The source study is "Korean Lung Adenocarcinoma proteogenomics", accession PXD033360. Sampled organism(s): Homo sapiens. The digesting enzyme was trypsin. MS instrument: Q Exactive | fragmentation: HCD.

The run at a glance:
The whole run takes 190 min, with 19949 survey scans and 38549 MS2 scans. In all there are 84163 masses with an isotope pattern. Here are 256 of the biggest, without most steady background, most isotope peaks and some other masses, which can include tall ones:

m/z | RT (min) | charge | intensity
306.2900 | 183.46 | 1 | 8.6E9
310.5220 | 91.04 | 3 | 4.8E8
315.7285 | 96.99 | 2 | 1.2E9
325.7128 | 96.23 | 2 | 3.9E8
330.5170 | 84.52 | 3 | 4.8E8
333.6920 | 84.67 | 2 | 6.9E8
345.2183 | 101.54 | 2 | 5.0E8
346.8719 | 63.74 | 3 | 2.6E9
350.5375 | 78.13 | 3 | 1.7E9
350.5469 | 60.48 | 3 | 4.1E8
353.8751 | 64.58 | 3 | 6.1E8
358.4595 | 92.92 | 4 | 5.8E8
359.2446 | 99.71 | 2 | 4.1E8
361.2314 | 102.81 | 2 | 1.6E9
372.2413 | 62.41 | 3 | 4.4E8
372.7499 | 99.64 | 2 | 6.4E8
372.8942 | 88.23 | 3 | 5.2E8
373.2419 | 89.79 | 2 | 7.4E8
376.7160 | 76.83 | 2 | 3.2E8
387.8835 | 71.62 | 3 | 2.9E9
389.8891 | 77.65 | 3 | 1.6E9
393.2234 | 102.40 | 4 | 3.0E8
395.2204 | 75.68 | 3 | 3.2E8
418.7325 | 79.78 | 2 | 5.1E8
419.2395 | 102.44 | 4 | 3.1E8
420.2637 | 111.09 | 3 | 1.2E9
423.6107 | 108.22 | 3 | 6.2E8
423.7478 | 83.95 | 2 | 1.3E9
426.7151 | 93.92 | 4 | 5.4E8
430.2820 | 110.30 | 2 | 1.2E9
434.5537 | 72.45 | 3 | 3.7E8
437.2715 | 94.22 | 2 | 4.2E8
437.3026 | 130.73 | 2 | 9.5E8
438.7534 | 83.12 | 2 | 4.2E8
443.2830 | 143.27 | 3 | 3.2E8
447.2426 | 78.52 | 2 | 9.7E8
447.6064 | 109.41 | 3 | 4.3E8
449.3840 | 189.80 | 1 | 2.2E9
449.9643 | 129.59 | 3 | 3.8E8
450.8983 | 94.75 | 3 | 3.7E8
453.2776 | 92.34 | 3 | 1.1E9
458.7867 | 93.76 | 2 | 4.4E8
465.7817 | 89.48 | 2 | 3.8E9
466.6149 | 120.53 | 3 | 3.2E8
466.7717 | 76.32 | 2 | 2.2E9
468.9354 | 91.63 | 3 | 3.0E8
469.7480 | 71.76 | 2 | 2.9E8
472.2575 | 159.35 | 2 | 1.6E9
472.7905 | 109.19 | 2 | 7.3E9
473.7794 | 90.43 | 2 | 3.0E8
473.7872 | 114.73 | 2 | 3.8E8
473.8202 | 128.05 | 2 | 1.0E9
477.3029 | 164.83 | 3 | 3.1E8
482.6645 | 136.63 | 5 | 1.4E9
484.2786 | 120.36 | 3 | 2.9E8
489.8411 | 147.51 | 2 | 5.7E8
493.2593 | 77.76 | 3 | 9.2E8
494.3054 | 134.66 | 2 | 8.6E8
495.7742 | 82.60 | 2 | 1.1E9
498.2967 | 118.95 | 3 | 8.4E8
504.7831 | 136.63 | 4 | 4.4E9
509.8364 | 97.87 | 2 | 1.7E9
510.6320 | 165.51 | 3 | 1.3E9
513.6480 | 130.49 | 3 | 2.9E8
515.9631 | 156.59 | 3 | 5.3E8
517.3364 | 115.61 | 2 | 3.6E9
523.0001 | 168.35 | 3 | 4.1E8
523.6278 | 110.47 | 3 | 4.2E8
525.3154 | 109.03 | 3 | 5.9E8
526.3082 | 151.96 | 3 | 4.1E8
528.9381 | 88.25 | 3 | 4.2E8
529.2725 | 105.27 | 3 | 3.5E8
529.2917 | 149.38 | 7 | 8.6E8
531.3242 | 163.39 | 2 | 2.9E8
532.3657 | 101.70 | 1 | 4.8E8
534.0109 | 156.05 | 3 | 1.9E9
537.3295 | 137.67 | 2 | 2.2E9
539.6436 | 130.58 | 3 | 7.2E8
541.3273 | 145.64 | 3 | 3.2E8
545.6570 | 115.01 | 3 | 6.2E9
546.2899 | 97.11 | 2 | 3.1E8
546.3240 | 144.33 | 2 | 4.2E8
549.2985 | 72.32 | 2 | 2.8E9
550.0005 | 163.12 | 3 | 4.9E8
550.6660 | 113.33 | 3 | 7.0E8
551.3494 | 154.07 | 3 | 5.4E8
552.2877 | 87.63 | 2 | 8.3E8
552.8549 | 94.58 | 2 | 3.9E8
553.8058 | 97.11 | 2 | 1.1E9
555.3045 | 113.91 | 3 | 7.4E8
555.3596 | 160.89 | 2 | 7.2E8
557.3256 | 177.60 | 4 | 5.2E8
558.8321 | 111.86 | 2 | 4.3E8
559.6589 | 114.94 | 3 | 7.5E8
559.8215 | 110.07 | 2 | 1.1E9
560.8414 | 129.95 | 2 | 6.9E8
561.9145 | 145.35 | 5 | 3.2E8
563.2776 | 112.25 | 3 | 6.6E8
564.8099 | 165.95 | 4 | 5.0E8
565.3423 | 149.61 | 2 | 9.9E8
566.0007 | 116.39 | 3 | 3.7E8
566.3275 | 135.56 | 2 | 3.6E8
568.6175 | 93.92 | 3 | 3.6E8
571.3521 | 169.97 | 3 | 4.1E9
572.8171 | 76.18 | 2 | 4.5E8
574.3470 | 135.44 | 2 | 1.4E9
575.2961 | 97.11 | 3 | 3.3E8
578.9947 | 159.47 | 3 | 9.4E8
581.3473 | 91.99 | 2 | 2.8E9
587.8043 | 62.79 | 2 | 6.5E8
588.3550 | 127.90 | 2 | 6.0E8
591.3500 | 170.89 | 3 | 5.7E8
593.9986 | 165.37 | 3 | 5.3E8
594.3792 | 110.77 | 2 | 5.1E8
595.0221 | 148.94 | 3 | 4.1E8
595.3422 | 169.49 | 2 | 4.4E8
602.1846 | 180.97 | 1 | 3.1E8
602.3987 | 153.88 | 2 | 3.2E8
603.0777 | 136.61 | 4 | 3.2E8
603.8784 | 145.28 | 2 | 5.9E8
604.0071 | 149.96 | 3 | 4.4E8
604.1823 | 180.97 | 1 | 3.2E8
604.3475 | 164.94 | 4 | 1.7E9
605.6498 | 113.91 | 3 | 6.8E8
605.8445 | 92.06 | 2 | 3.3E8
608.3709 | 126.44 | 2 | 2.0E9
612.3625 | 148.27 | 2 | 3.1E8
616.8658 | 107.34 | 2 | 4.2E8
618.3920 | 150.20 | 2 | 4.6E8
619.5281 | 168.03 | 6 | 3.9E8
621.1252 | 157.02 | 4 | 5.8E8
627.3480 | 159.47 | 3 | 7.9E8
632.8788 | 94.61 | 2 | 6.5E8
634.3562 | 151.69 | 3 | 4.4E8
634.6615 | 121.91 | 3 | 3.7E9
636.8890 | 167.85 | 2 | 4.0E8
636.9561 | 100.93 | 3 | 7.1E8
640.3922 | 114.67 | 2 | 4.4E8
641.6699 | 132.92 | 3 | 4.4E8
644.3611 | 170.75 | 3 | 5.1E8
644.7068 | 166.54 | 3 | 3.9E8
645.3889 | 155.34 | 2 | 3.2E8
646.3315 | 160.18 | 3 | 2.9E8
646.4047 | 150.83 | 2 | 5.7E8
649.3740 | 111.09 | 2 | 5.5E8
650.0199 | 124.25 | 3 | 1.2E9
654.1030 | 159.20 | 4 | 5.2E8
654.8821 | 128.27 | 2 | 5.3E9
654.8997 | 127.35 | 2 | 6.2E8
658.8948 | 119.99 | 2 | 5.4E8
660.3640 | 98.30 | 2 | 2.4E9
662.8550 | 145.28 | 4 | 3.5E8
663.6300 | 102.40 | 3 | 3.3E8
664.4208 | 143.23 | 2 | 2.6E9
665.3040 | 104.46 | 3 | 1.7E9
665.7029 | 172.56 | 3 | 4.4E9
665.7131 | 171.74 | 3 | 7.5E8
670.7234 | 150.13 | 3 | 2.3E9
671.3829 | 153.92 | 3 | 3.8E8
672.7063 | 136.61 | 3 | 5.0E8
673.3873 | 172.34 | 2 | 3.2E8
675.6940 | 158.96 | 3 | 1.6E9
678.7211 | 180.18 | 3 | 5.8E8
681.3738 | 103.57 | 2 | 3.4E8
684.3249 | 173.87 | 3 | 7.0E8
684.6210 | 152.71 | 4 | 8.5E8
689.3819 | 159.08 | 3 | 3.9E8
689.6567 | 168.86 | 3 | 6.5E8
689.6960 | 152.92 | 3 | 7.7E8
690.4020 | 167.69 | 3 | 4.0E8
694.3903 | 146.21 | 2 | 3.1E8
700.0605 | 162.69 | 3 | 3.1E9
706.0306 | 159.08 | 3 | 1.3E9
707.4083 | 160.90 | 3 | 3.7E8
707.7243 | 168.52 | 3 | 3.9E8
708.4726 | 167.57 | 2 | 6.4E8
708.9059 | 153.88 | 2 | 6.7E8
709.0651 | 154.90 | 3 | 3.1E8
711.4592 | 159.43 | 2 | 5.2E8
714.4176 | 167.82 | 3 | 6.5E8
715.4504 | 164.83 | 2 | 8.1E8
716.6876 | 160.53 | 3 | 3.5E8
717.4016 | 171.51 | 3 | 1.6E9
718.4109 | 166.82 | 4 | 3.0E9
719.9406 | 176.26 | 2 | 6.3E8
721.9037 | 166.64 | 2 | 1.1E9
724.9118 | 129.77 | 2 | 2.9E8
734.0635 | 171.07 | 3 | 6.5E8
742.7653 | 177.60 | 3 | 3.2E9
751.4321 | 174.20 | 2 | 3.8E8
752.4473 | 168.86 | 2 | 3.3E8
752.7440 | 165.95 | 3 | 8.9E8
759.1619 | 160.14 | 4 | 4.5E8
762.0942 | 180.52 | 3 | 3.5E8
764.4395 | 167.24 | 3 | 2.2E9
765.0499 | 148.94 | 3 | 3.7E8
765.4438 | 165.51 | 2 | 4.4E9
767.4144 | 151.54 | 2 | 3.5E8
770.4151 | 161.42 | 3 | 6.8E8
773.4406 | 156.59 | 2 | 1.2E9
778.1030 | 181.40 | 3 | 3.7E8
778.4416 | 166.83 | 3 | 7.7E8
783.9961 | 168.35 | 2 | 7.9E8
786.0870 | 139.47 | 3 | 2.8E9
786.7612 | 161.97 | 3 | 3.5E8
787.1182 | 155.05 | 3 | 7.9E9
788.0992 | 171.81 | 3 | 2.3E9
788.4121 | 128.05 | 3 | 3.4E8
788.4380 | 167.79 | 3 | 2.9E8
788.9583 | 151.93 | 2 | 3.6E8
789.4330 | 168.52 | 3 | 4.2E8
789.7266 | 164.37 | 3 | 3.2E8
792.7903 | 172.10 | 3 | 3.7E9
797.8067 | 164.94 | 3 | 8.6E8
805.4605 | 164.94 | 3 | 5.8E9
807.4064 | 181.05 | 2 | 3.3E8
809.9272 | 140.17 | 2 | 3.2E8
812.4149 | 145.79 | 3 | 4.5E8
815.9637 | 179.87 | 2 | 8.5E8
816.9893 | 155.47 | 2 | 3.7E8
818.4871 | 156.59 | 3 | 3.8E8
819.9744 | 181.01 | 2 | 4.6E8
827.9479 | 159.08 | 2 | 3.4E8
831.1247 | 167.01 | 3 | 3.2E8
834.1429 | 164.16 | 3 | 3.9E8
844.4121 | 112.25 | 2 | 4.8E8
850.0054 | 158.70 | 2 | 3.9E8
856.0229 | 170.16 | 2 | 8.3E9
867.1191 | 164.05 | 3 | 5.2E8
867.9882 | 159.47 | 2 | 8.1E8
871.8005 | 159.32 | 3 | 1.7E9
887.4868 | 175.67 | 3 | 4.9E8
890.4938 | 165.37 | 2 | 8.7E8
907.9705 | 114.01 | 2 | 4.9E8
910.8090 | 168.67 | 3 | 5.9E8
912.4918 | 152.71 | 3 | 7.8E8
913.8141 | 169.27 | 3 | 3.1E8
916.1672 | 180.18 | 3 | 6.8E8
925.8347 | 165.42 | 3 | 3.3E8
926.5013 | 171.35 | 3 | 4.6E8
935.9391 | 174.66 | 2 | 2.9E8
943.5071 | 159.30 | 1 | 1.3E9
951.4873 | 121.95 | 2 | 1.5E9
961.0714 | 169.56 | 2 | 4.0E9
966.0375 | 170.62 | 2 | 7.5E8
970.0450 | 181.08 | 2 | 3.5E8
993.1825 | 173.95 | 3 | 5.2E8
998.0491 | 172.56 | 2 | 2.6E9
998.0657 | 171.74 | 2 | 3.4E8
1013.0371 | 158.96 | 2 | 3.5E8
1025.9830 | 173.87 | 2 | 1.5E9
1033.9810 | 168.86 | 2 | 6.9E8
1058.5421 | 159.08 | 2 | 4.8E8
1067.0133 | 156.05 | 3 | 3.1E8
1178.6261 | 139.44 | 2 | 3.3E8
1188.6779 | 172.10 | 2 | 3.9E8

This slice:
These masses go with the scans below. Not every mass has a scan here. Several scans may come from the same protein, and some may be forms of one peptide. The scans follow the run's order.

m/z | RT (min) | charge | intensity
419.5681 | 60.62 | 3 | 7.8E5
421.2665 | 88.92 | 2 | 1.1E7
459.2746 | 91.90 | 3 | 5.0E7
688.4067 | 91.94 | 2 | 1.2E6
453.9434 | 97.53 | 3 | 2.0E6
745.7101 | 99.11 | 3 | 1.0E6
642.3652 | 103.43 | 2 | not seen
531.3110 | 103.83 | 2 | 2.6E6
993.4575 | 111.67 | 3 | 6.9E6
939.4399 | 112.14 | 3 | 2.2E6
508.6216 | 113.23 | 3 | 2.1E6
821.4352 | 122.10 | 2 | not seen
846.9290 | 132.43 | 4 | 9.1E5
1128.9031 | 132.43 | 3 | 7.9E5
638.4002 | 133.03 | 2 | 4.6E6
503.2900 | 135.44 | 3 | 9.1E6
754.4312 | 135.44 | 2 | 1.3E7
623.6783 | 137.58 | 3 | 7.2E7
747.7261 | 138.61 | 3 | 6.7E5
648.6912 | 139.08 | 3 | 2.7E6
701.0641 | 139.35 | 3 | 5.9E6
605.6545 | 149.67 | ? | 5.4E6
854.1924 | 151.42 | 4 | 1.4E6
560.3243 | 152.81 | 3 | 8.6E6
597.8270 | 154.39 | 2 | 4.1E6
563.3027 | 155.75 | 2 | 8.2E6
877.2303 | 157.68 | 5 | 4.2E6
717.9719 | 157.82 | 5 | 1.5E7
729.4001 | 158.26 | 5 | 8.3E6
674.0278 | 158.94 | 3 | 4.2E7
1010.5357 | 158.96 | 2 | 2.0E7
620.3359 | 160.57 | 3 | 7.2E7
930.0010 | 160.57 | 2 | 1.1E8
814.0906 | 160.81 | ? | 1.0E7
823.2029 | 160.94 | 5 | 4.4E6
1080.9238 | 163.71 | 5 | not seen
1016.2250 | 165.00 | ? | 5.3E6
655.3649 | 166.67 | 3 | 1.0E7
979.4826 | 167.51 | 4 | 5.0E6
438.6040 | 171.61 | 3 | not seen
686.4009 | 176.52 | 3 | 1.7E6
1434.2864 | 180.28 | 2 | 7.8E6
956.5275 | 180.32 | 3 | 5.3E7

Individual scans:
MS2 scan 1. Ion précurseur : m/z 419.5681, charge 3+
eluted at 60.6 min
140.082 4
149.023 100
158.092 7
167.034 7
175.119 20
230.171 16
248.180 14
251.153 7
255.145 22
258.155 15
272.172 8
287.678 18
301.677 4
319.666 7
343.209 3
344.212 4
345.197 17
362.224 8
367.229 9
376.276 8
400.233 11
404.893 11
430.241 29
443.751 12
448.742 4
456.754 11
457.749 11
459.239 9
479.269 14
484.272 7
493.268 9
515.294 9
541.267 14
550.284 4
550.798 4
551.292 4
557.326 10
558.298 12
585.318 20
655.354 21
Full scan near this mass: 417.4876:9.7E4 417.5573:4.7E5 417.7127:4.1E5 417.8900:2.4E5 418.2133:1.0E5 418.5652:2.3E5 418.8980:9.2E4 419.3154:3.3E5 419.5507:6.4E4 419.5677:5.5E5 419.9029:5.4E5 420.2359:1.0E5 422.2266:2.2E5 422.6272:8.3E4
ID: (+229.16)-DRTPQSAPR, 99%
Ion assignments: 430.241: y4, 255.145: y2-NH3, 655.354: y6, 585.318: b3-NH3, 175.119: y1, 345.197: b1, 230.171: tag ion, 258.155: internal RT, 558.298: y5, 457.749: b6++, 456.754: y8++, 493.268: b7++, 272.172: y2, 251.153: b2++, 484.272: b2-NH3, 319.666: y6-NH3++, 158.092: y1-NH3, 448.742: b6-H2O++, 301.677: b3++, 343.209: y3

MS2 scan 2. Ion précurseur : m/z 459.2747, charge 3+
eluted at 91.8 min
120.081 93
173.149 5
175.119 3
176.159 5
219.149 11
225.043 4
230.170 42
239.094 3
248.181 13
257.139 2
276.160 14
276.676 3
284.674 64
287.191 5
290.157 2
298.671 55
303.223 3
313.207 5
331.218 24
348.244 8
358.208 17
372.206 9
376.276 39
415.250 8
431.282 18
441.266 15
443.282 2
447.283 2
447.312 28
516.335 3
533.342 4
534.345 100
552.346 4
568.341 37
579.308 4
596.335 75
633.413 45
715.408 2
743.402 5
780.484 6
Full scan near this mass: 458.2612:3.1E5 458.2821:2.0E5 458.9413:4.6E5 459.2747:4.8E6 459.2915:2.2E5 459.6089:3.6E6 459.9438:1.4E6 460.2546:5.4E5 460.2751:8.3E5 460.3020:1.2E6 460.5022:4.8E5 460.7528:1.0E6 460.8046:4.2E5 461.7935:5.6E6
ID: (+229.16)-TQHFVSAK(+229.16), 99%
Ion assignments: 534.345: y3, 120.081: imm(F), 596.335: b3, 298.671: b3++, 633.413: y4, 230.170: tag ion, 376.276: y1, 568.341: a3, 447.312: y2, 331.218: b1, 431.282: a2, 441.266: b2-H2O, 372.206: b4++, 780.484: y5, 743.402: b4, 579.308: b3-NH3, 303.223: a1, 516.335: y3-H2O, 715.408: a4, 290.157: b3-NH3++

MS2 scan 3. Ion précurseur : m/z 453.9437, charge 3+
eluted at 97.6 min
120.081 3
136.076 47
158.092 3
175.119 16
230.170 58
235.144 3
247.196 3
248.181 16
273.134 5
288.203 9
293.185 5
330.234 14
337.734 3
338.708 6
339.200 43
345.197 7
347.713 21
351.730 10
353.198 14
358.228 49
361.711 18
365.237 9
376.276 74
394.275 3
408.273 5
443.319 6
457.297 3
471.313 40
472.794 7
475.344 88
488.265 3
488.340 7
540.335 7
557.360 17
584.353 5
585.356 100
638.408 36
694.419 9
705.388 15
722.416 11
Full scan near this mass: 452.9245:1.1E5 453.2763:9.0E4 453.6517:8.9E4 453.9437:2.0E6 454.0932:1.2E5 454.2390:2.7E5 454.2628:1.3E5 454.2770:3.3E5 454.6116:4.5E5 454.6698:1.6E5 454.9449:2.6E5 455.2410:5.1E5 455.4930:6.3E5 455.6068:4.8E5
ID: (+229.16)-QLNHYVK(+229.16), 99%
Ion assignments: 585.356: b3, 475.344: y2, 376.276: y1, 230.170: tag ion, 358.228: b1, 136.076: imm(Y), 471.313: b2, 638.408: y3, 361.711: b4++, 557.360: a3, 705.388: b4-NH3, 353.198: b4-NH3++, 330.234: a1, 722.416: b4, 694.419: a4, 443.319: a2

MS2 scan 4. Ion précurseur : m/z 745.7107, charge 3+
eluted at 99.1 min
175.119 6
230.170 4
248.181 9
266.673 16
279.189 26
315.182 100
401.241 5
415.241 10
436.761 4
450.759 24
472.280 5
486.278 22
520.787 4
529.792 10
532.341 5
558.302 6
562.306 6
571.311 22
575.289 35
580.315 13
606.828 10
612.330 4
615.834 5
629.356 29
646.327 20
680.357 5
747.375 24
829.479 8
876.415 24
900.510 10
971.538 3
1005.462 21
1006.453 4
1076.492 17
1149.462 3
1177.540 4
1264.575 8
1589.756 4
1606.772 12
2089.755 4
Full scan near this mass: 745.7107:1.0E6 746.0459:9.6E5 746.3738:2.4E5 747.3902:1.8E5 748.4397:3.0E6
ID: (+229.16)-RAGN(+0.98)SLAASTAEETAGSAQGR, 98%
Ion assignments: 315.182: b4++, 575.289: y6, 629.356: b4, 747.375: y8, 450.759: b7++, 876.415: y9, 486.278: b8++, 571.311: b10-H2O++, 1005.462: y10, 646.327: y7, 1076.492: y11, 580.315: b10++, 1606.772: y17, 900.510: b7, 529.792: b9++, 606.828: b11-H2O++, 415.241: b6++, 829.479: b6, 1264.575: y13, 175.119: y1, 615.834: b11++, 680.357: b12++, 612.330: b4-NH3, 1177.540: y12, 230.170: tag ion, 520.787: b9-H2O++, 971.538: b8

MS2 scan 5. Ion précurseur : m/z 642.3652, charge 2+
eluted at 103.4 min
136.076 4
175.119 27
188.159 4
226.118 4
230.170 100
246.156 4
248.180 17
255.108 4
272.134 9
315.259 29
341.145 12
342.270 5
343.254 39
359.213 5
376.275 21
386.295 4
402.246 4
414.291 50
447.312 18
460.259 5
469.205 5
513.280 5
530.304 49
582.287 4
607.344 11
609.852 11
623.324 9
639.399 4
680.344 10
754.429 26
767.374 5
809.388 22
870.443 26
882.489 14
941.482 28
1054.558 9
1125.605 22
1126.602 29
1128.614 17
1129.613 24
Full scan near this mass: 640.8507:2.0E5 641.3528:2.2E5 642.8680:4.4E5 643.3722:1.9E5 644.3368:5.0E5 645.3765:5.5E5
ID: (+229.16)-IAPQDQINR, 99%
Ion assignments: 230.170: tag ion, 414.291: b2, 530.304: y4, 343.254: b1, 315.259: a1, 941.482: y8, 175.119: y1, 870.443: y7, 754.429: b5, 882.489: b6, 341.145: internal PQD, 272.134: y2-NH3, 469.205: internal PQDQ, 513.280: y4-NH3, 402.246: y3, 582.287: internal PQDQI, 226.118: internal PQ, 639.399: b4, 386.295: a2

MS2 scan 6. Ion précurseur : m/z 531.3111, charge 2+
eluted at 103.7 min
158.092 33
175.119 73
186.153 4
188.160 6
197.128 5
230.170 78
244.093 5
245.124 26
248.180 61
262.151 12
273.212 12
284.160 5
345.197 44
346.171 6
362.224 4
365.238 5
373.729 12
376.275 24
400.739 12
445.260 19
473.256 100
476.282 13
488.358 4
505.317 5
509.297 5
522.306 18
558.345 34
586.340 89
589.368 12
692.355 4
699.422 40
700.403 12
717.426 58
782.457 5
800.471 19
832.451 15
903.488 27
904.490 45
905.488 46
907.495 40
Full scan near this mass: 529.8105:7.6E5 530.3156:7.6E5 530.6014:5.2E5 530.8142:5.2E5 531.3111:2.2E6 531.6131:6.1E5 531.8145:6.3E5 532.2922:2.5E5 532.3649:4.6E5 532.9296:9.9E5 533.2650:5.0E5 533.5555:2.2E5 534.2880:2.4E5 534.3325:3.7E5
ID: (+229.16)-DQILTSR, 99%
Ion assignments: 473.256: b2, 586.340: b3, 230.170: tag ion, 175.119: y1, 717.426: y6, 345.197: b1, 699.422: b4, 558.345: a3, 158.092: y1-NH3, 245.124: y2-NH3, 800.471: b5, 445.260: a2, 522.306: p-H2O++, 476.282: y4, 589.368: y5, 700.403: y6-NH3, 262.151: y2, 346.171: y3-NH3, 782.457: b5-H2O

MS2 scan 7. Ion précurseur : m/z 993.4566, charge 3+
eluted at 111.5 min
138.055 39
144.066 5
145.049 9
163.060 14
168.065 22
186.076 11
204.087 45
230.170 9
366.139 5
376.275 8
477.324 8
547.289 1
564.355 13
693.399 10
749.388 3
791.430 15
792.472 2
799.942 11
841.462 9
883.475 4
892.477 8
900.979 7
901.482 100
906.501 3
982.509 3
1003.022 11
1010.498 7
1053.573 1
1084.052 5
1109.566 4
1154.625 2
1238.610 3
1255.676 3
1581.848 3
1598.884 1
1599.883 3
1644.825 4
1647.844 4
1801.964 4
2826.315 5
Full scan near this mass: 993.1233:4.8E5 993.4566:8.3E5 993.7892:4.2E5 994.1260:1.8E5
ID: (+229.16)-N(+1378.48)TTFNVESTK(+229.16) isolated at M+1, 90%
Ion assignments: 901.482: Y1++, 204.087: HexNAc, 138.055: HexNAc fragment, 168.065: HexNAc-2H2O, 564.355: y3, 186.076: HexNAc-H2O, 799.942: Y0++, 1003.022: Y2++, 693.399: y4, 230.170: tag ion, 477.324: y2, 376.275: y1, 1084.052: Y3++, 144.066: HexNAc fragment, 366.139: HexHexNAc, 1801.964: Y1, 1255.676: y9, 1599.883: Y0 M+1, 792.472: y5, 1154.625: y8, 1598.884: Y0, 1053.573: y7

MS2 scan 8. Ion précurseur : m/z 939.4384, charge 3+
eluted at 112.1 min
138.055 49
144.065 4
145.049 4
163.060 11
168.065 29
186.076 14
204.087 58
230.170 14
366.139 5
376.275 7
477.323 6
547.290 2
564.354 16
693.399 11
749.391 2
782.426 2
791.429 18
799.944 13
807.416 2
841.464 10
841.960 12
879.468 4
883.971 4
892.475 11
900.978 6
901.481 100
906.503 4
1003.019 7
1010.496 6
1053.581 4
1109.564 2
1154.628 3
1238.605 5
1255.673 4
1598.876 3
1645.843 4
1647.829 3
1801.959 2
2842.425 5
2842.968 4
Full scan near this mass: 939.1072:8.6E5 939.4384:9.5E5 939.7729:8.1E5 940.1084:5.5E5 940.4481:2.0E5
ID: (+229.16)-N(+1216.42)TTFNVESTK(+229.16) isolated at M+1, 90%
Ion assignments: 901.481: Y1++, 204.087: HexNAc, 138.055: HexNAc fragment, 168.065: HexNAc-2H2O, 564.354: y3, 186.076: HexNAc-H2O, 230.170: tag ion, 799.944: Y0++, 693.399: y4, 376.275: y1, 1003.019: Y2++, 477.323: y2, 366.139: HexHexNAc, 144.065: HexNAc fragment, 1053.581: y7, 1255.673: y9, 1154.628: y8, 1598.876: Y0, 1801.959: Y1, 807.416: b5

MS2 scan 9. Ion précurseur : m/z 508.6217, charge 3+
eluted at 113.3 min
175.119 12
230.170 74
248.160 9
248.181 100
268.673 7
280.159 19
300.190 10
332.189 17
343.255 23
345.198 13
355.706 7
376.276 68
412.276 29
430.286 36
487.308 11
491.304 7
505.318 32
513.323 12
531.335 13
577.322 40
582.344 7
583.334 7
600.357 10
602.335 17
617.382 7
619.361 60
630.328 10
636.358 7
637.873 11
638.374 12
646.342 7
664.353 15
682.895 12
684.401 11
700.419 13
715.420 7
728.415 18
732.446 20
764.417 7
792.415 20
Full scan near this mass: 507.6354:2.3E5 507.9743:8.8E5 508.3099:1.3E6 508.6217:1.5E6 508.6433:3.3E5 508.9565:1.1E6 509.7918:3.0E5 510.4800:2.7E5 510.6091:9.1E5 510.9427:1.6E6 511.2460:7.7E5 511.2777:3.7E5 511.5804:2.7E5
ID: (+229.16)-LSM(+15.99)SQLNEK(+229.16), 99%
Ion assignments: 230.170: tag ion, 376.276: y1, 619.361: y3, 577.322: b3, 430.286: b2, 505.318: y2, 412.276: b2-H2O, 343.255: b1, 792.415: b5, 732.446: y4, 728.415: b5-CH4SO, 602.335: y3-NH3, 664.353: b4, 513.323: b3-CH4SO, 487.308: y2-H2O, 600.357: b4-CH4SO, 636.358: a4, 646.342: b4-H2O, 764.417: a5, 715.420: y4-NH3

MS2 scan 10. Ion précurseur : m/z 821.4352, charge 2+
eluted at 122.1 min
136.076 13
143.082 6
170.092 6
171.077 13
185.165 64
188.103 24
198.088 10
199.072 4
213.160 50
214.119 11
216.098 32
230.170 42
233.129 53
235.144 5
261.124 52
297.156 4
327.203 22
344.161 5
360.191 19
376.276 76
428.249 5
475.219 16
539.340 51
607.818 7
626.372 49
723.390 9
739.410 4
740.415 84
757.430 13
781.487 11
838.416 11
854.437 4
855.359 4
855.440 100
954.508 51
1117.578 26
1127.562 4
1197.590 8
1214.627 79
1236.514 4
ID: LVNTPYVDNSYK(+229.16), 99%
Ion assignments: 855.440: y5, 740.415: y4, 1214.627: y8, 376.276: y1, 185.165: a2, 233.129: internal PY-CO, 261.124: internal PY, 539.340: y2, 954.508: y6, 213.160: b2, 626.372: y3, 230.170: tag ion, 216.098: internal NT, 1117.578: y7, 188.103: internal NT-CO, 327.203: b3, 360.191: internal PYV, 475.219: internal PYVD, 136.076: imm(Y), 214.119: internal VN, 838.416: y5-NH3, 198.088: internal NT-H2O, 723.390: y4-NH3, 1197.590: y8-NH3, 607.818: y8++, 428.249: b4

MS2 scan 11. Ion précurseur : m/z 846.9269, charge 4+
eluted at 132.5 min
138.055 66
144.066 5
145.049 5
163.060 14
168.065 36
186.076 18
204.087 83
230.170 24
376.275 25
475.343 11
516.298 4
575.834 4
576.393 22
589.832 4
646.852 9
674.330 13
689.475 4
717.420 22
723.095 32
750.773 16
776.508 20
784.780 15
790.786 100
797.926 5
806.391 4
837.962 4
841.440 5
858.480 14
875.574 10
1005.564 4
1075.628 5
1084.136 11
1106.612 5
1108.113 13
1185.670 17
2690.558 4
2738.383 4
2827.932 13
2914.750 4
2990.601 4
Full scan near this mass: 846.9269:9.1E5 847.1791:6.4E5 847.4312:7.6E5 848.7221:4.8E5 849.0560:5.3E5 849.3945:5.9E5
ID: (+229.16)-SQNDK(+229.16)FN(+1216.42)VSLTVK(+229.16) isolated at M+1, 90%
Ion assignments: 790.786: Y1+++, 204.087: HexNAc, 138.055: HexNAc fragment, 168.065: HexNAc-2H2O, 723.095: Y0+++, 376.275: y1, 230.170: tag ion, 576.393: y3, 776.508: y5, 186.076: HexNAc-H2O, 1185.670: Y1++, 858.480: Y2+++, 674.330: b4, 475.343: y2, 1084.136: Y0++, 875.574: y6, 646.852: b7++, 144.066: HexNAc fragment, 689.475: y4, 589.832: b6++, 516.298: b5++, 837.962: b11-H2O++

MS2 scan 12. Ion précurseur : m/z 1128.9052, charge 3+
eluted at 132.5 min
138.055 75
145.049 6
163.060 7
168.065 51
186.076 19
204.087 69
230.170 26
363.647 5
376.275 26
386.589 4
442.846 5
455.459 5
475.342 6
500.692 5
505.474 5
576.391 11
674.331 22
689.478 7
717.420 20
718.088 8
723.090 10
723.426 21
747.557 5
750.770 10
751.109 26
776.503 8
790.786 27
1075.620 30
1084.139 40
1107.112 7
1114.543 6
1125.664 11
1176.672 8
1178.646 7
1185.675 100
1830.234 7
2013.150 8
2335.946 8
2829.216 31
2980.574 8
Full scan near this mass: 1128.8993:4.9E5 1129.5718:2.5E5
ID: (+229.16)-SQNDK(+229.16)FN(+1216.42)VSLTVK(+229.16) isolated at M+1, 90%
Ion assignments: 1185.675: Y1++, 138.055: HexNAc fragment, 204.087: HexNAc, 168.065: HexNAc-2H2O, 1084.139: Y0++, 790.786: Y1+++, 376.275: y1, 230.170: tag ion, 674.331: b4, 723.426: Y0+++ M+1, 186.076: HexNAc-H2O, 576.391: y3, 723.090: Y0+++, 776.503: y5, 689.478: y4, 1178.646: b6, 475.342: y2

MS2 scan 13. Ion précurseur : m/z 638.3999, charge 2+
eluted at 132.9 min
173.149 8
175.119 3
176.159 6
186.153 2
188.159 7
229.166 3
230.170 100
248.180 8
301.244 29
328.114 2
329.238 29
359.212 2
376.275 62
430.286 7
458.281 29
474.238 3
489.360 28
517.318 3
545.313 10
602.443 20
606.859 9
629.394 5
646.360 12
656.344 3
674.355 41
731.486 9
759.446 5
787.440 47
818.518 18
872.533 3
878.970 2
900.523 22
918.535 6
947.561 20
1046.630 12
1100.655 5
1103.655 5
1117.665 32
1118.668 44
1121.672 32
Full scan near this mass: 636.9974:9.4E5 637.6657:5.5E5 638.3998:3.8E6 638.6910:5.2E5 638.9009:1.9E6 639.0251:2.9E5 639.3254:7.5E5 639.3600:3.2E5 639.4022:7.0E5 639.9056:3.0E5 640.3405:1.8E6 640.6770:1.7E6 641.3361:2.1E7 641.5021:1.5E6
ID: (+229.16)-VESELLK(+229.16), 50%; or (+229.16)-VESELIK(+229.16), 50%
Mass alone cannot separate the I and L versions.
Ion assignments under the best match: 230.170: tag ion, 376.275: y1, 787.440: b5, 674.355: b4, 301.244: a1, 458.281: b2, 329.238: b1, 489.360: y2, 900.523: b6, 602.443: y3, 947.561: y6, 818.518: y5, 646.360: a4, 545.313: b3, 731.486: y4, 430.286: a2, 629.394: p-H2O++, 759.446: a5, 656.344: b4-H2O, 517.318: a3, 872.533: a6

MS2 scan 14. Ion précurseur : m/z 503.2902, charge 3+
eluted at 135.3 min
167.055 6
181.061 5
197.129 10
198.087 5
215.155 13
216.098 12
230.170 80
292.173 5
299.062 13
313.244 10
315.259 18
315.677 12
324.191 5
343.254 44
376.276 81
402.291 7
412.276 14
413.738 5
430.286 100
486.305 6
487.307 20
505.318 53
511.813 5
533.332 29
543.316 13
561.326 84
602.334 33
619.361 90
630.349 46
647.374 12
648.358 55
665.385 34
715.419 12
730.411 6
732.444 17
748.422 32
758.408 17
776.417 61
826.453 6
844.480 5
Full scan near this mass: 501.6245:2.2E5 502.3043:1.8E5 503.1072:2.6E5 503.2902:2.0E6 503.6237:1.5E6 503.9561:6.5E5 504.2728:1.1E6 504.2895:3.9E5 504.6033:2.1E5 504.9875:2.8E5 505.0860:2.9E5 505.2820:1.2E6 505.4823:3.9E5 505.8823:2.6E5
Relative to scan 9, the neutral mass is about 15.99 Da lighter. Recurring here: scan 9's b1, b2, y1, y2, y3 and y4. Shifted by that mass: that scan's b3 to 561.326, b4 to 648.358, b5 to 776.417.
ID: (+229.16)-LSMSQLNEK(+229.16), 99%
Ion assignments: 430.286: b2, 619.361: y3, 561.326: b3, 376.276: y1, 230.170: tag ion, 776.417: b5, 648.358: b4, 505.318: y2, 630.349: b4-H2O, 343.254: b1, 602.334: y3-NH3, 748.422: a5, 533.332: a3, 487.307: y2-H2O, 315.259: a1, 732.444: y4, 758.408: b5-H2O, 412.276: b2-H2O, 543.316: b3-H2O, 715.419: y4-NH3, 216.098: internal SQ, 402.291: a2, 198.087: internal SQ-H2O

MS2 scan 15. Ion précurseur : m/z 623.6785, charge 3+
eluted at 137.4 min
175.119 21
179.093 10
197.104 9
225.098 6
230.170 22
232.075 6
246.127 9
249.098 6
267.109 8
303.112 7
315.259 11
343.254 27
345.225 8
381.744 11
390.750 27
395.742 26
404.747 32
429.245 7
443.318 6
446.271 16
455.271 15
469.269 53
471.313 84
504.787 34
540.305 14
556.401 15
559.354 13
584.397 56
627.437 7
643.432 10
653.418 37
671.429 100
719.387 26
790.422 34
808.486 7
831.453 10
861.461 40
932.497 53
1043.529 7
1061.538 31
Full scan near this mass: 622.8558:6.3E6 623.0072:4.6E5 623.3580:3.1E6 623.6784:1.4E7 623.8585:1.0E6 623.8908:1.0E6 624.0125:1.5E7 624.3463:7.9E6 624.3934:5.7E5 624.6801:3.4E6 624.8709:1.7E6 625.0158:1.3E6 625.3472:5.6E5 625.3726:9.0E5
ID: (+229.16)-LQISHEAAAC(+57.02)ITGLR, 99%
Ion assignments: 671.429: b4, 471.313: b2, 584.397: b3, 469.269: b6++, 932.497: y9, 861.461: y8, 653.418: b4-H2O, 504.787: b7++, 790.422: y7, 404.747: b5++, 1061.538: y10, 343.254: b1, 395.742: b5-H2O++, 719.387: y6, 230.170: tag ion, 175.119: y1, 446.271: y4, 556.401: a3, 540.305: b8++, 559.354: y5, 315.259: a1, 643.432: a4, 197.104: internal SH-CO, 345.225: y3, 267.109: internal HE, 429.245: y4-NH3, 808.486: b5, 1043.529: y10-H2O, 303.112: internal AAC(+57.02), 443.318: a2, 232.075: internal AC(+57.02), 249.098: internal HE-H2O, 225.098: internal SH

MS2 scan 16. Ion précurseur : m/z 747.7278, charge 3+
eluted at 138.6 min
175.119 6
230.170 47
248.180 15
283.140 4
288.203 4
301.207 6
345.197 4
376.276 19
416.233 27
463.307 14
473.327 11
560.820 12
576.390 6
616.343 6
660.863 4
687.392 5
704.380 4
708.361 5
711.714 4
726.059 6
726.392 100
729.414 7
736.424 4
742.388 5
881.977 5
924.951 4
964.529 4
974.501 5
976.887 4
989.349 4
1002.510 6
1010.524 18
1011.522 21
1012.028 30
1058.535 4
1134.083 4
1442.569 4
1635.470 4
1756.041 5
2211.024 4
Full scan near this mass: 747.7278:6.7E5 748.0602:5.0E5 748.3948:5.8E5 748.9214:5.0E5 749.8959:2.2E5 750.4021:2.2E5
ID: (+229.16)-ADLSAM(+15.99)SAERDLC(+57.02)LSK(+229.16), 99%
Ion assignments: 726.392: p-CH4SO+++, 230.170: tag ion, 416.233: b2, 376.276: y1, 463.307: y2, 560.820: y7++, 616.343: b4, 301.207: b1, 576.390: y3, 687.392: b5, 964.529: y6, 924.951: b15-NH3++, 704.380: y10++, 736.424: y4, 660.863: y9++

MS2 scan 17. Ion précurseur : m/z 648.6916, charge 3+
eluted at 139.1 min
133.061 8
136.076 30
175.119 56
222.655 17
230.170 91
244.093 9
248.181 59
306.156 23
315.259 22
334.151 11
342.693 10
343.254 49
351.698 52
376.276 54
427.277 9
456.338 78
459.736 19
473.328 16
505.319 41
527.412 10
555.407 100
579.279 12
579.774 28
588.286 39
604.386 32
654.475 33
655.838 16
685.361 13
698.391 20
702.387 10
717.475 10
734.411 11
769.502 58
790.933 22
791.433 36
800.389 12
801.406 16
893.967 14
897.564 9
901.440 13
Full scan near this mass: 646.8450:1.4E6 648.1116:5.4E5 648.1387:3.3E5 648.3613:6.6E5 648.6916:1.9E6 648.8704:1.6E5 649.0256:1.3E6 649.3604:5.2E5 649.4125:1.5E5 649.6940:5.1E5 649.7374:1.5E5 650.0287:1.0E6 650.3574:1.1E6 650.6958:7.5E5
ID: (+229.16)-LLVVDQETDEELRR, 99%
Ion assignments: 555.407: b3, 230.170: tag ion, 456.338: b2, 769.502: b5, 175.119: y1, 351.698: y5++, 343.254: b1, 588.286: y9++, 654.475: b4, 579.774: y9-NH3++, 315.259: a1, 459.736: y7++, 222.655: y3++, 801.406: y13++, 685.361: y5-NH3, 901.440: y7-NH3, 579.279: y9-H2O++, 800.389: y6-NH3, 342.693: y5-H2O++, 702.387: y5, 527.412: a3, 244.093: internal DQ, 427.277: y3-NH3, 897.564: b6

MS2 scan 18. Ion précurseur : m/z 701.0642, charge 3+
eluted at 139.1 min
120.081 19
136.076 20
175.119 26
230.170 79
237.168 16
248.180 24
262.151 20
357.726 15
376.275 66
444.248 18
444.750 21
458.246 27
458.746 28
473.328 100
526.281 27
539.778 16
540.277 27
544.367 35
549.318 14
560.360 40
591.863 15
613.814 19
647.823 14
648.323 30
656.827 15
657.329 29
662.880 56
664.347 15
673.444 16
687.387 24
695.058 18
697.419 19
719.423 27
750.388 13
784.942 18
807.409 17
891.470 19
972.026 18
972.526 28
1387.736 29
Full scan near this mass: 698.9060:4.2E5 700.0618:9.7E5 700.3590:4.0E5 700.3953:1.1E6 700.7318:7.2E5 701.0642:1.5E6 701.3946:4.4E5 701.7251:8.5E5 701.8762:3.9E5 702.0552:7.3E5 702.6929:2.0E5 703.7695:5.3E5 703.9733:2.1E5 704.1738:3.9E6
ID: (+229.16)-QISRPSAAGINLMIGSTR, 90%
Ion assignments: 230.170: tag ion, 662.880: b11++, 1387.736: y14, 719.423: b12++, 175.119: y1, 697.419: b4-NH3, 891.470: y8, 784.942: b13++, 695.058: p-H2O+++, 664.347: y6, 357.726: b4++, 549.318: b9++

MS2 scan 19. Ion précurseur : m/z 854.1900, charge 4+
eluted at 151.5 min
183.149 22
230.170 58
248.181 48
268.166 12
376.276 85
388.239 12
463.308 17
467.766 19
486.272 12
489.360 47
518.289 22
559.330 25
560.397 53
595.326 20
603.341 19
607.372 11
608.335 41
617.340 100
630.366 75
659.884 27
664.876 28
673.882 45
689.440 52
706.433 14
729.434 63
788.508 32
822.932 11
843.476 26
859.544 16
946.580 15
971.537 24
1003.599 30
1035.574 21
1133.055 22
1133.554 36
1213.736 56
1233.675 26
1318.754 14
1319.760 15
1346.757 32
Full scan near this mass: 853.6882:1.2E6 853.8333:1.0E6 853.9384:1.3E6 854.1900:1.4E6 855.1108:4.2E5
ID: (+229.16)-ISEAVNQISLDEC(+57.02)M(+15.99)EQRQEEAFALK(+229.16) isolated at M+1, 85%
Ion assignments: 376.276: y1, 630.366: b4, 729.434: b5, 230.170: tag ion, 560.397: y3, 489.360: y2, 843.476: b6, 559.330: b3, 971.537: b7

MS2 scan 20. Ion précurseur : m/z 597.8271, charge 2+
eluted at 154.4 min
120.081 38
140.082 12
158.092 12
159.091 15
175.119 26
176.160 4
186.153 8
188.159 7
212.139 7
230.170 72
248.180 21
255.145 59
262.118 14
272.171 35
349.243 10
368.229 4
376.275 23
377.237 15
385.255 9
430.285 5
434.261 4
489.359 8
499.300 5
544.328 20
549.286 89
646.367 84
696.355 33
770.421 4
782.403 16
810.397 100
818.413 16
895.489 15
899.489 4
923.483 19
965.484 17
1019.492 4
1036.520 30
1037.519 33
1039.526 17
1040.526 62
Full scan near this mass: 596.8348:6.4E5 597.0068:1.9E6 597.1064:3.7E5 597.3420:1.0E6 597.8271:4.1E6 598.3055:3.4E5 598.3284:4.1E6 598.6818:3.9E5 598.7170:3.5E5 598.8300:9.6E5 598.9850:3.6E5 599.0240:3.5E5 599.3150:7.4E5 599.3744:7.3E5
ID: (+229.16)-FGDFNLPR, 99%
Ion assignments: 810.397: b5, 549.286: b3, 646.367: y5, 230.170: tag ion, 255.145: y2-NH3, 120.081: imm(F), 272.171: y2, 696.355: b4, 175.119: y1, 923.483: b6, 818.413: y7, 782.403: a5, 377.237: b1, 895.489: a6, 262.118: internal FN, 158.092: y1-NH3, 349.243: a1, 385.255: y3, 499.300: y4, 368.229: y3-NH3, 434.261: b2

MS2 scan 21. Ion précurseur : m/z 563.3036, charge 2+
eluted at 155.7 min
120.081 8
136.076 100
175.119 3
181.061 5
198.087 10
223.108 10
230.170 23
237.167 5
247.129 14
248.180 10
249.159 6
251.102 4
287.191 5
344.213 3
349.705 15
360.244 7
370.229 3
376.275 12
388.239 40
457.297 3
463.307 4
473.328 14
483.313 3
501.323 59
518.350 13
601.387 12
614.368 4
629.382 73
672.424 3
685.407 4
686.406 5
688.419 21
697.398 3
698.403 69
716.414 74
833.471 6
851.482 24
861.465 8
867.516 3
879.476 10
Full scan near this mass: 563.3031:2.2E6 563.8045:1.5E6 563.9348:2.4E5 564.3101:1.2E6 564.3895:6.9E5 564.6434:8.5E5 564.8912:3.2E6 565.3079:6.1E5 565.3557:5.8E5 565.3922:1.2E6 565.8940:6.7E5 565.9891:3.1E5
ID: (+229.16)-GTLQSYLD, 99%
Ion assignments: 136.076: imm(Y), 716.414: b5, 629.382: b4, 698.403: b5-H2O, 501.323: b3, 388.239: b2, 851.482: a6, 230.170: tag ion, 688.419: a5, 247.129: y2, 473.328: a3, 601.387: a4, 879.476: b6, 223.108: internal SY-CO, 861.465: b6-H2O, 360.244: a2, 287.191: b1, 251.102: internal SY, 483.313: b3-H2O, 370.229: b2-H2O

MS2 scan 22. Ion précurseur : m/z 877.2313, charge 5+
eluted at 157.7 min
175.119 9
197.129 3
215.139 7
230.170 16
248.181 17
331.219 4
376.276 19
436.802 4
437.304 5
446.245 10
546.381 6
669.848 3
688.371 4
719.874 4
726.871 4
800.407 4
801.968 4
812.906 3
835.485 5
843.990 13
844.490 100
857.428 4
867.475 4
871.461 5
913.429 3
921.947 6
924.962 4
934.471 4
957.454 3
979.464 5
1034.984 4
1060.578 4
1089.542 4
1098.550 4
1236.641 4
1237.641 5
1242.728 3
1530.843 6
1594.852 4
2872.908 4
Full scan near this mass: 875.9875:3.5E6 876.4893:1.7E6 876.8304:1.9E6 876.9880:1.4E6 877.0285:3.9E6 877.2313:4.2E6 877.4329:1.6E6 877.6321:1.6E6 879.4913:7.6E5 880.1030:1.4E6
ID: (+229.16)-EIGEATEHLTQLEADLTDVQDENFNANHALSGLERDR isolated at M+2, 90%
Ion assignments: 230.170: tag ion, 446.245: y3, 175.119: y1, 921.947: y16++, 979.464: y17++, 800.407: y14++, 1089.542: b18-H2O++, 331.219: a1, 726.871: y13++, 1098.550: b18++, 1034.984: y18-NH3++, 857.428: y15++, 719.874: b11++, 924.962: b15-H2O++, 688.371: y5, 669.848: y12++, 913.429: y16-NH3++

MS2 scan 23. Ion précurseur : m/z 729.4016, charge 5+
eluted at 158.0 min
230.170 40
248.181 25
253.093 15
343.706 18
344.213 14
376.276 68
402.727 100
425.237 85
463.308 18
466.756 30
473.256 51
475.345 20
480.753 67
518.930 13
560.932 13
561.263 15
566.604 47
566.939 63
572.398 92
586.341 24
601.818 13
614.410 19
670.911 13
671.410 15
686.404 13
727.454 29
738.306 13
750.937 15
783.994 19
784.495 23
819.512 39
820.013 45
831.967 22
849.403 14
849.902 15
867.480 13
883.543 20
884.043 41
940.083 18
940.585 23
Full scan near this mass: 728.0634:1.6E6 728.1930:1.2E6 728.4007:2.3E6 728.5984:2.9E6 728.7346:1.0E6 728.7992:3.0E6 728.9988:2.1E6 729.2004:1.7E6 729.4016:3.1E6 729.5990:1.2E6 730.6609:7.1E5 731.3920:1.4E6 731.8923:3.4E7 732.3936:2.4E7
ID: (+229.16)-NELM(+15.99)YQLEQDHDLQAILQERELLPVK(+229.16) isolated at M+3, 85%
Ion assignments: 572.398: y3, 376.276: y1, 473.256: b2, 820.013: y12++ M+1, 884.043: y13++ M+1, 230.170: tag ion, 819.512: y12++, 727.454: y10++, 586.341: b3, 940.585: y14++ M+1, 784.495: y11++ M+1, 883.543: y13++, 475.345: y2, 783.994: y11++, 940.083: y14++, 671.410: y9++ M+1, 344.213: b1, 670.911: y9++

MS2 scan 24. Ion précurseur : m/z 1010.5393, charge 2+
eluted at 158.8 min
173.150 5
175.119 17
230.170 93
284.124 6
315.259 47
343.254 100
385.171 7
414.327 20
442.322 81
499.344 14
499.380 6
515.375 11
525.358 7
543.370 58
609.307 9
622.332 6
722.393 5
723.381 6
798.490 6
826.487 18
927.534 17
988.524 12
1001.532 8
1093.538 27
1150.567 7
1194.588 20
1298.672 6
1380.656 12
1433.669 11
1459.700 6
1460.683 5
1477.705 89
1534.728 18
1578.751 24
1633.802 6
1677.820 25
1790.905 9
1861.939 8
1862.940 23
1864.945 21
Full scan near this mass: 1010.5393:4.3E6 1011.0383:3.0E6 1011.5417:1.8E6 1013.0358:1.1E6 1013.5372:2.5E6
ID: (+229.16)-LVTPGETPSWTGSGFVR, 99%
Ion assignments: 343.254: b1, 230.170: tag ion, 1477.705: y14, 442.322: b2, 543.370: b3, 315.259: a1, 1093.538: y10, 1677.820: y16, 1578.751: y15, 1194.588: y11, 414.327: a2, 826.487: b6, 927.534: b7, 175.119: y1, 1380.656: y13, 515.375: a3, 1001.532: p-H2O++, 385.171: internal TPGE, 525.358: b3-H2O, 1459.700: y14-H2O, 798.490: a6, 723.381: y7, 284.124: internal PGE, 622.332: y6, 1460.683: y14-NH3

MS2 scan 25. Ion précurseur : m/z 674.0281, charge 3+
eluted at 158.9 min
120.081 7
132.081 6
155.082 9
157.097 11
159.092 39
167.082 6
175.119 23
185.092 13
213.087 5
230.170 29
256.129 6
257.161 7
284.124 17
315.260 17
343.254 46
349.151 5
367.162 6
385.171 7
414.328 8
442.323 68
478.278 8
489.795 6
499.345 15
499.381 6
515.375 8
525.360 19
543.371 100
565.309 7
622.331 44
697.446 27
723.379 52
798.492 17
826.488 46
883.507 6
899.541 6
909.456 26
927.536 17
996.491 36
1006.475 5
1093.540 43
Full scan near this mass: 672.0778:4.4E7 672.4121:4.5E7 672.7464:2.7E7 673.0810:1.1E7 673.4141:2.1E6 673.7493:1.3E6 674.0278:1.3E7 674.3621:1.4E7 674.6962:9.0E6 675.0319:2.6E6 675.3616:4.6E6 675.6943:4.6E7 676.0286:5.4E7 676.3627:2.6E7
Same neutral mass as scan 24, in a different charge state and at about the same time. Shared peaks include that scan's b2, b3, b6, b7, y1, y6, y7 and y10.
ID: (+229.16)-LVTPGETPSWTGSGFVR, 99%
Ion assignments: 543.371: b3, 442.323: b2, 723.379: y7, 343.254: b1, 826.488: b6, 622.331: y6, 1093.540: y10, 159.092: imm(W), 996.491: y9, 230.170: tag ion, 697.446: b5, 909.456: y8, 175.119: y1, 525.360: b3-H2O, 798.492: a6, 927.536: b7, 284.124: internal PGE, 315.260: a1, 185.092: internal PS, 157.097: internal PS-CO, 155.082: internal PG, 515.375: a3, 478.278: y4, 414.328: a2, 565.309: y5, 120.081: imm(F), 385.171: internal TPGE, 257.161: y2-NH3, 256.129: internal TPG, 899.541: a7, 167.082: internal PS-H2O, 349.151: internal GSGF

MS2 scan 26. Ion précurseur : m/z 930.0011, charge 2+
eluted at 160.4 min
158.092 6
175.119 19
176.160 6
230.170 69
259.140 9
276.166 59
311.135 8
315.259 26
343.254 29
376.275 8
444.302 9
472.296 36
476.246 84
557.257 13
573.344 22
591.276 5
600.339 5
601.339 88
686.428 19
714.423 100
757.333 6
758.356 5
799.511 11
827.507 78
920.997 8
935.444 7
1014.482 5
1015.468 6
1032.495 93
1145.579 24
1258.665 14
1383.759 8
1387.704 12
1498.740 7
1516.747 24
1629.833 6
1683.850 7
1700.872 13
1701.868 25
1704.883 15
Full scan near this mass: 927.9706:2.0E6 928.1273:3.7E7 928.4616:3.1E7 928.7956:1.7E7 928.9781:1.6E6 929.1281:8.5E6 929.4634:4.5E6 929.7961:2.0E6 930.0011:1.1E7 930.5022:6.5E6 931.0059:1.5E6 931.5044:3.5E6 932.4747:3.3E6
ID: (+229.16)-IEELLPGSSIDAETR, 99%
Ion assignments: 714.423: b4, 1032.495: y10, 601.339: b3, 476.246: y4, 827.507: b5, 230.170: tag ion, 276.166: y2, 472.296: b2, 343.254: b1, 315.259: a1, 1516.747: y14, 1145.579: y11, 573.344: a3, 175.119: y1, 686.428: a4, 1258.665: y12, 557.257: internal PGSSID, 1387.704: y13, 799.511: a5, 259.140: y2-NH3, 444.302: a2, 1383.759: b11, 920.997: p-H2O++, 935.444: y9, 1498.740: y14-H2O, 158.092: y1-NH3, 1015.468: y10-NH3, 591.276: y5, 1014.482: y10-H2O

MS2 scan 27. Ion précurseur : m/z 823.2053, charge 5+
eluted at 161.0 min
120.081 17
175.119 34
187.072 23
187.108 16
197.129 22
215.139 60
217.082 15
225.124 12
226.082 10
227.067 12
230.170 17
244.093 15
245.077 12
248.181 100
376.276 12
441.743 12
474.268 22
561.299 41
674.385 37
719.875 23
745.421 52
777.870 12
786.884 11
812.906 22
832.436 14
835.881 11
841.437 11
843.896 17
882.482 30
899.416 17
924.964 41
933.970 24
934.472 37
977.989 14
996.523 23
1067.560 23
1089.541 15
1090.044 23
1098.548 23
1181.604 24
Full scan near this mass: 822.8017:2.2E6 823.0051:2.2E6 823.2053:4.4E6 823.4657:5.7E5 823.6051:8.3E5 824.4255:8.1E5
ID: (+229.16)-EIGEATEHLTQLEADLTDVQDENFNANHALSGLER isolated at M+3, 85%
Ion assignments: 215.139: internal LT, 745.421: y7, 561.299: y5, 924.964: b15-H2O++, 674.385: y6, 934.472: b15++ M+1, 175.119: y1, 882.482: y8, 933.970: b15++, 1181.604: y11, 1090.044: b18-NH3++, 1098.548: b18++, 187.072: internal GE, 719.875: b11++, 996.523: y9, 1067.560: y10, 474.268: y4, 197.129: internal LT-H2O, 230.170: tag ion, 843.896: y15++, 120.081: imm(F), 899.416: y16-NH3++, 244.093: internal QD, 217.082: internal TD, 1089.541: b18-H2O++, 777.870: y14-NH3++, 227.067: internal DE-H2O, 441.743: y8++, 245.077: internal DE

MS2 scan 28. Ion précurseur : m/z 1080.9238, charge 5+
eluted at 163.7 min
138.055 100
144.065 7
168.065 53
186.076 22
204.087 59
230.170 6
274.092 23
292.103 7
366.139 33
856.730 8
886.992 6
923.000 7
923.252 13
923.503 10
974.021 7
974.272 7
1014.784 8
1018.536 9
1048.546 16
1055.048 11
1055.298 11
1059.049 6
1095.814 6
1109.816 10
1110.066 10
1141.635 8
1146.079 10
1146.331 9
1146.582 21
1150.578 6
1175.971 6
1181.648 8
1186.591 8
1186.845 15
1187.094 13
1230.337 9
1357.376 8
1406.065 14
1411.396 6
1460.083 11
ID: no peptide assigned

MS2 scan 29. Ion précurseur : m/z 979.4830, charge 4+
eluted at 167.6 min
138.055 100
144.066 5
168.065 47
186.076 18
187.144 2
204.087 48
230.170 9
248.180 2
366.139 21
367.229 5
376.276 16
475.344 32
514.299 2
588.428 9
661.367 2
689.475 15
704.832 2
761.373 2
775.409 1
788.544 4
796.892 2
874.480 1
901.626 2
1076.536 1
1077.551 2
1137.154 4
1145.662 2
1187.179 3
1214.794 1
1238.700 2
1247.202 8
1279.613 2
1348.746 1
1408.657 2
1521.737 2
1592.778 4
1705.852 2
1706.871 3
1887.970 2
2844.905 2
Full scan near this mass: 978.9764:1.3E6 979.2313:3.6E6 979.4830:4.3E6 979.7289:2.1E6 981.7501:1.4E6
ID: (+229.16)-HFFN(+1622.58)VSDELALVTIVK(+229.16) isolated at M+2, 90%
Ion assignments: 138.055: HexNAc fragment, 204.087: HexNAc, 168.065: HexNAc-2H2O, 475.344: y2, 366.139: HexHexNAc, 186.076: HexNAc-H2O, 376.276: y1, 689.475: y4, 588.428: y3, 230.170: tag ion, 1247.202: Y1++, 144.066: HexNAc fragment, 367.229: b1, 788.544: y5, 514.299: b2, 1145.662: Y0++, 901.626: y6, 661.367: b3, 775.409: b4, 1214.794: y9, 874.480: b5, 1076.536: b7, 1348.746: Y2++

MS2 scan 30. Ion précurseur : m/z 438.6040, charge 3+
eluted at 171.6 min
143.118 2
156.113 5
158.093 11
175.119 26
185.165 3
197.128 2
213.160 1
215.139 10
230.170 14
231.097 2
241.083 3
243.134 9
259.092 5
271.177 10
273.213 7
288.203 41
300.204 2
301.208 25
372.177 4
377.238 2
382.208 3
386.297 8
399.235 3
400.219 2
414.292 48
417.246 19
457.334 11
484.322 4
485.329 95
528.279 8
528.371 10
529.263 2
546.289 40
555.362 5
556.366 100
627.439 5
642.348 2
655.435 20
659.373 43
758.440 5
ID: (+229.16)-ALAAVLEELR, 99%
Ion assignments: 556.366: b4, 485.329: b3, 414.292: b2, 659.373: y5, 288.203: y2, 546.289: y4, 175.119: y1, 301.208: b1, 655.435: b5, 417.246: y3, 230.170: tag ion, 457.334: a3, 158.093: y1-NH3, 271.177: y2-NH3, 215.139: internal LE-CO, 528.371: a4, 243.134: internal LE, 528.279: y4-H2O, 386.297: a2, 273.213: a1, 627.439: a5, 259.092: internal EE, 758.440: y6, 372.177: internal LEE, 185.165: internal VL-CO, 241.083: internal EE-H2O, 399.235: y3-H2O, 231.097: internal EE-CO, 642.348: y5-NH3, 400.219: y3-NH3, 529.263: y4-NH3, 213.160: internal VL

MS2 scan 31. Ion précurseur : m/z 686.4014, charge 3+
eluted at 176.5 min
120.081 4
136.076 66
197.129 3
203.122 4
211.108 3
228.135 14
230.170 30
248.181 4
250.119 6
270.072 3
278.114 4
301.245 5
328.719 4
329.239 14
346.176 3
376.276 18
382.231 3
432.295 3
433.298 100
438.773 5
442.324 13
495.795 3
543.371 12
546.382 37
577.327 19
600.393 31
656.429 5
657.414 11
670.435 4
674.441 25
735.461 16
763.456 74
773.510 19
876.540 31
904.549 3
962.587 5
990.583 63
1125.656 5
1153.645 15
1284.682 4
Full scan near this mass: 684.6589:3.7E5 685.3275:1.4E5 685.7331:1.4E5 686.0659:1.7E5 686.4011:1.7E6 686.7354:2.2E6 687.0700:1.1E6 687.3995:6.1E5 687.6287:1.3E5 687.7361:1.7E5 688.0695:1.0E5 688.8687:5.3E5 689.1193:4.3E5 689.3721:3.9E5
ID: (+229.16)-VLTGYLNYMVQLGK(+229.16), 99%
Ion assignments: 433.298: y2, 763.456: b5, 136.076: imm(Y), 990.583: b7, 546.382: y3, 600.393: b4, 876.540: b6, 230.170: tag ion, 674.441: y4, 773.510: y5, 376.276: y1, 735.461: a5, 1153.645: b8, 228.135: internal LN, 329.239: b1, 442.324: b2, 543.371: b3, 657.414: y4-NH3, 250.119: internal NY-CO, 301.245: a1, 962.587: a7, 656.429: y4-H2O, 1125.656: a8, 278.114: internal NY, 1284.682: b9, 904.549: y6

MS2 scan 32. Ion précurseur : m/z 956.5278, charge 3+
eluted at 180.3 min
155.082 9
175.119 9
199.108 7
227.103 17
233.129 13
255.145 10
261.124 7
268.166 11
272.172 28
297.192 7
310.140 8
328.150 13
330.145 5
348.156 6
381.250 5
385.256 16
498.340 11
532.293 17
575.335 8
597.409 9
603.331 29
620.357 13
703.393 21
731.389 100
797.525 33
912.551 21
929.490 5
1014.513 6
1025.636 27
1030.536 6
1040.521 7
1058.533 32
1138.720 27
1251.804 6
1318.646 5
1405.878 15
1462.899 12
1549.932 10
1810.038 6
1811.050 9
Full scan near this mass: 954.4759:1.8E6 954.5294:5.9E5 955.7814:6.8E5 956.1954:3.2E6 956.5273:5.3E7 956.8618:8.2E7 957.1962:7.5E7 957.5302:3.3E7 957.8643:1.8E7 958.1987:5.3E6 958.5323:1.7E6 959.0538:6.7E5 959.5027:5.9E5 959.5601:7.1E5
ID: (+229.16)-TGGSAQPETPYSGPGLLIDSLVLLPR, 98%
Ion assignments: 731.389: b6, 797.525: y7, 1058.533: b9, 603.331: b5, 272.172: y2, 1025.636: y9, 1138.720: y10, 912.551: y8, 703.393: a6, 532.293: b4, 227.103: internal PE, 385.256: y3, 1405.878: y13, 328.150: internal PET, 233.129: internal PY-CO, 1462.899: y14, 268.166: internal PGL, 498.340: y4, 255.145: y2-NH3, 1549.932: y15, 155.082: internal GP, 597.409: y5, 175.119: y1, 1811.050: y17 M+1, 310.140: internal PET-H2O, 575.335: a5, 1040.521: b9-H2O, 261.124: internal PY, 199.108: internal TP, 1810.038: y17, 348.156: internal PYS, 1030.536: a9, 1251.804: y11, 1318.646: b11, 381.250: internal PGLL, 330.145: internal PYS-H2O

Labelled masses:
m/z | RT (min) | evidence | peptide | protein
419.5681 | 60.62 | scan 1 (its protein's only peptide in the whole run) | (+229.16)-DRTPQSAPR | PREX2 (rests on one peptide)
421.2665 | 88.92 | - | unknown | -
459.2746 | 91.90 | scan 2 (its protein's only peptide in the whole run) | (+229.16)-TQHFVSAK(+229.16) | FUCA1 (rests on one peptide)
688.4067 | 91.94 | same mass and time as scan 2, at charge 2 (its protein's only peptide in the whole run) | (+229.16)-TQHFVSAK(+229.16) | FUCA1 (rests on one peptide)
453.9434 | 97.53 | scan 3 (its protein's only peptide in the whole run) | (+229.16)-QLNHYVK(+229.16) | NSMCE2 (rests on one peptide)
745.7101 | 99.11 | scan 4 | (+229.16)-RAGN(+0.98)SLAASTAEETAGSAQGR | LAMB2
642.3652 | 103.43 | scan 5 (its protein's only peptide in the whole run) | (+229.16)-IAPQDQINR | MAML2 (rests on one peptide)
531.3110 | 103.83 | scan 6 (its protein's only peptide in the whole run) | (+229.16)-DQILTSR | ANKLE2 (rests on one peptide)
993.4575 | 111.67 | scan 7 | (+229.16)-N(+1378.48)TTFNVESTK(+229.16) isolated at M+1 | ITGA1
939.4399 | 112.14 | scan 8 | (+229.16)-N(+1216.42)TTFNVESTK(+229.16) isolated at M+1 | ITGA1
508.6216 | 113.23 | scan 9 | (+229.16)-LSM(+15.99)SQLNEK(+229.16) | DHX9
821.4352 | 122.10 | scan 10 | LVNTPYVDNSYK(+229.16) | LACTB
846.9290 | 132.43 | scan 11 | (+229.16)-SQNDK(+229.16)FN(+1216.42)VSLTVK(+229.16) isolated at M+1 | ITGA1
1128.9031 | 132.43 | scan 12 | (+229.16)-SQNDK(+229.16)FN(+1216.42)VSLTVK(+229.16) isolated at M+1 | ITGA1
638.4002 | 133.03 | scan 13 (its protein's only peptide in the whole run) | (+229.16)-VESELLK(+229.16) (I or L uncertain) | SLC38A6 (or a close relative) (rests on one peptide)
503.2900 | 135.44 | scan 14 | (+229.16)-LSMSQLNEK(+229.16) | DHX9
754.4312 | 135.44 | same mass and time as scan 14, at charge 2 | (+229.16)-LSMSQLNEK(+229.16) | DHX9
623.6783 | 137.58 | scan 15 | (+229.16)-LQISHEAAAC(+57.02)ITGLR | DHX9
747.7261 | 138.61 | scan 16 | (+229.16)-ADLSAM(+15.99)SAERDLC(+57.02)LSK(+229.16) | SERPINB9
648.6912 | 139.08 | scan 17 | (+229.16)-LLVVDQETDEELRR | NHERF2
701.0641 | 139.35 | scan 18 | (+229.16)-QISRPSAAGINLMIGSTR | DHX9
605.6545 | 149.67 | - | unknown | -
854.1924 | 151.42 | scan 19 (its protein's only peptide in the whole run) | (+229.16)-ISEAVNQISLDEC(+57.02)M(+15.99)EQRQEEAFALK(+229.16) isolated at M+1 | DHX57 (rests on one peptide)
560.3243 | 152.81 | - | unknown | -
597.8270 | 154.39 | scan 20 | (+229.16)-FGDFNLPR | SSB
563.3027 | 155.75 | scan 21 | (+229.16)-GTLQSYLD | GATM
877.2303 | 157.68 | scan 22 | (+229.16)-EIGEATEHLTQLEADLTDVQDENFNANHALSGLERDR isolated at M+2 | LAMB2
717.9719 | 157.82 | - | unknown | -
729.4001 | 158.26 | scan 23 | (+229.16)-NELM(+15.99)YQLEQDHDLQAILQERELLPVK(+229.16) isolated at M+3 | DHX9
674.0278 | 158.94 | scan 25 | (+229.16)-LVTPGETPSWTGSGFVR | LAMB2
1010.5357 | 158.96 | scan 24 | (+229.16)-LVTPGETPSWTGSGFVR | LAMB2
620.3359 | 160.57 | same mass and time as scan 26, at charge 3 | (+229.16)-IEELLPGSSIDAETR | SERPINB9
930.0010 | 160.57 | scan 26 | (+229.16)-IEELLPGSSIDAETR | SERPINB9
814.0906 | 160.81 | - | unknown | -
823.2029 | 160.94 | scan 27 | (+229.16)-EIGEATEHLTQLEADLTDVQDENFNANHALSGLER isolated at M+3 | LAMB2
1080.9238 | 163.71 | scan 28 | unknown | -
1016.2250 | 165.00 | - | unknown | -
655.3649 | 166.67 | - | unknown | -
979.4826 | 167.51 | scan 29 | (+229.16)-HFFN(+1622.58)VSDELALVTIVK(+229.16) isolated at M+2 | ITGA1
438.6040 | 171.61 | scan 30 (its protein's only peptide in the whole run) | (+229.16)-ALAAVLEELR | PTX3 (rests on one peptide)
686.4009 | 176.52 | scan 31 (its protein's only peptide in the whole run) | (+229.16)-VLTGYLNYMVQLGK(+229.16) | ECE1 (rests on one peptide)
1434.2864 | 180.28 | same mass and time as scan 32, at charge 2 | (+229.16)-TGGSAQPETPYSGPGLLIDSLVLLPR | LAMB2
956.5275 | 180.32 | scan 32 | (+229.16)-TGGSAQPETPYSGPGLLIDSLVLLPR | LAMB2

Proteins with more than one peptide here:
- Scans 4, 22, 24, 25, 27 and 32: 5 peptides of Laminin subunit beta-2 (LAMB2, P55268). These scans cover residues 585-601, 698-723, 1268-1304 and 1674-1694 of its 1798 residues.
- Scans 7, 8, 11, 12 and 29: 3 peptides of Integrin alpha-1 (ITGA1, P56199). These scans cover residues 338-353, 418-427 and 834-846 of its 1179 residues.
- Scans 9, 14, 15, 18 and 23: 4 peptides of ATP-dependent RNA helicase A (DHX9, Q08211). These scans cover residues 366-391, 622-630, 1090-1104 and 1137-1154 of its 1270 residues.
- Scans 16 and 26: 2 peptides of Serpin B9 (SERPINB9, P50453). These scans cover residues 144-158 and 298-313 of its 376 residues.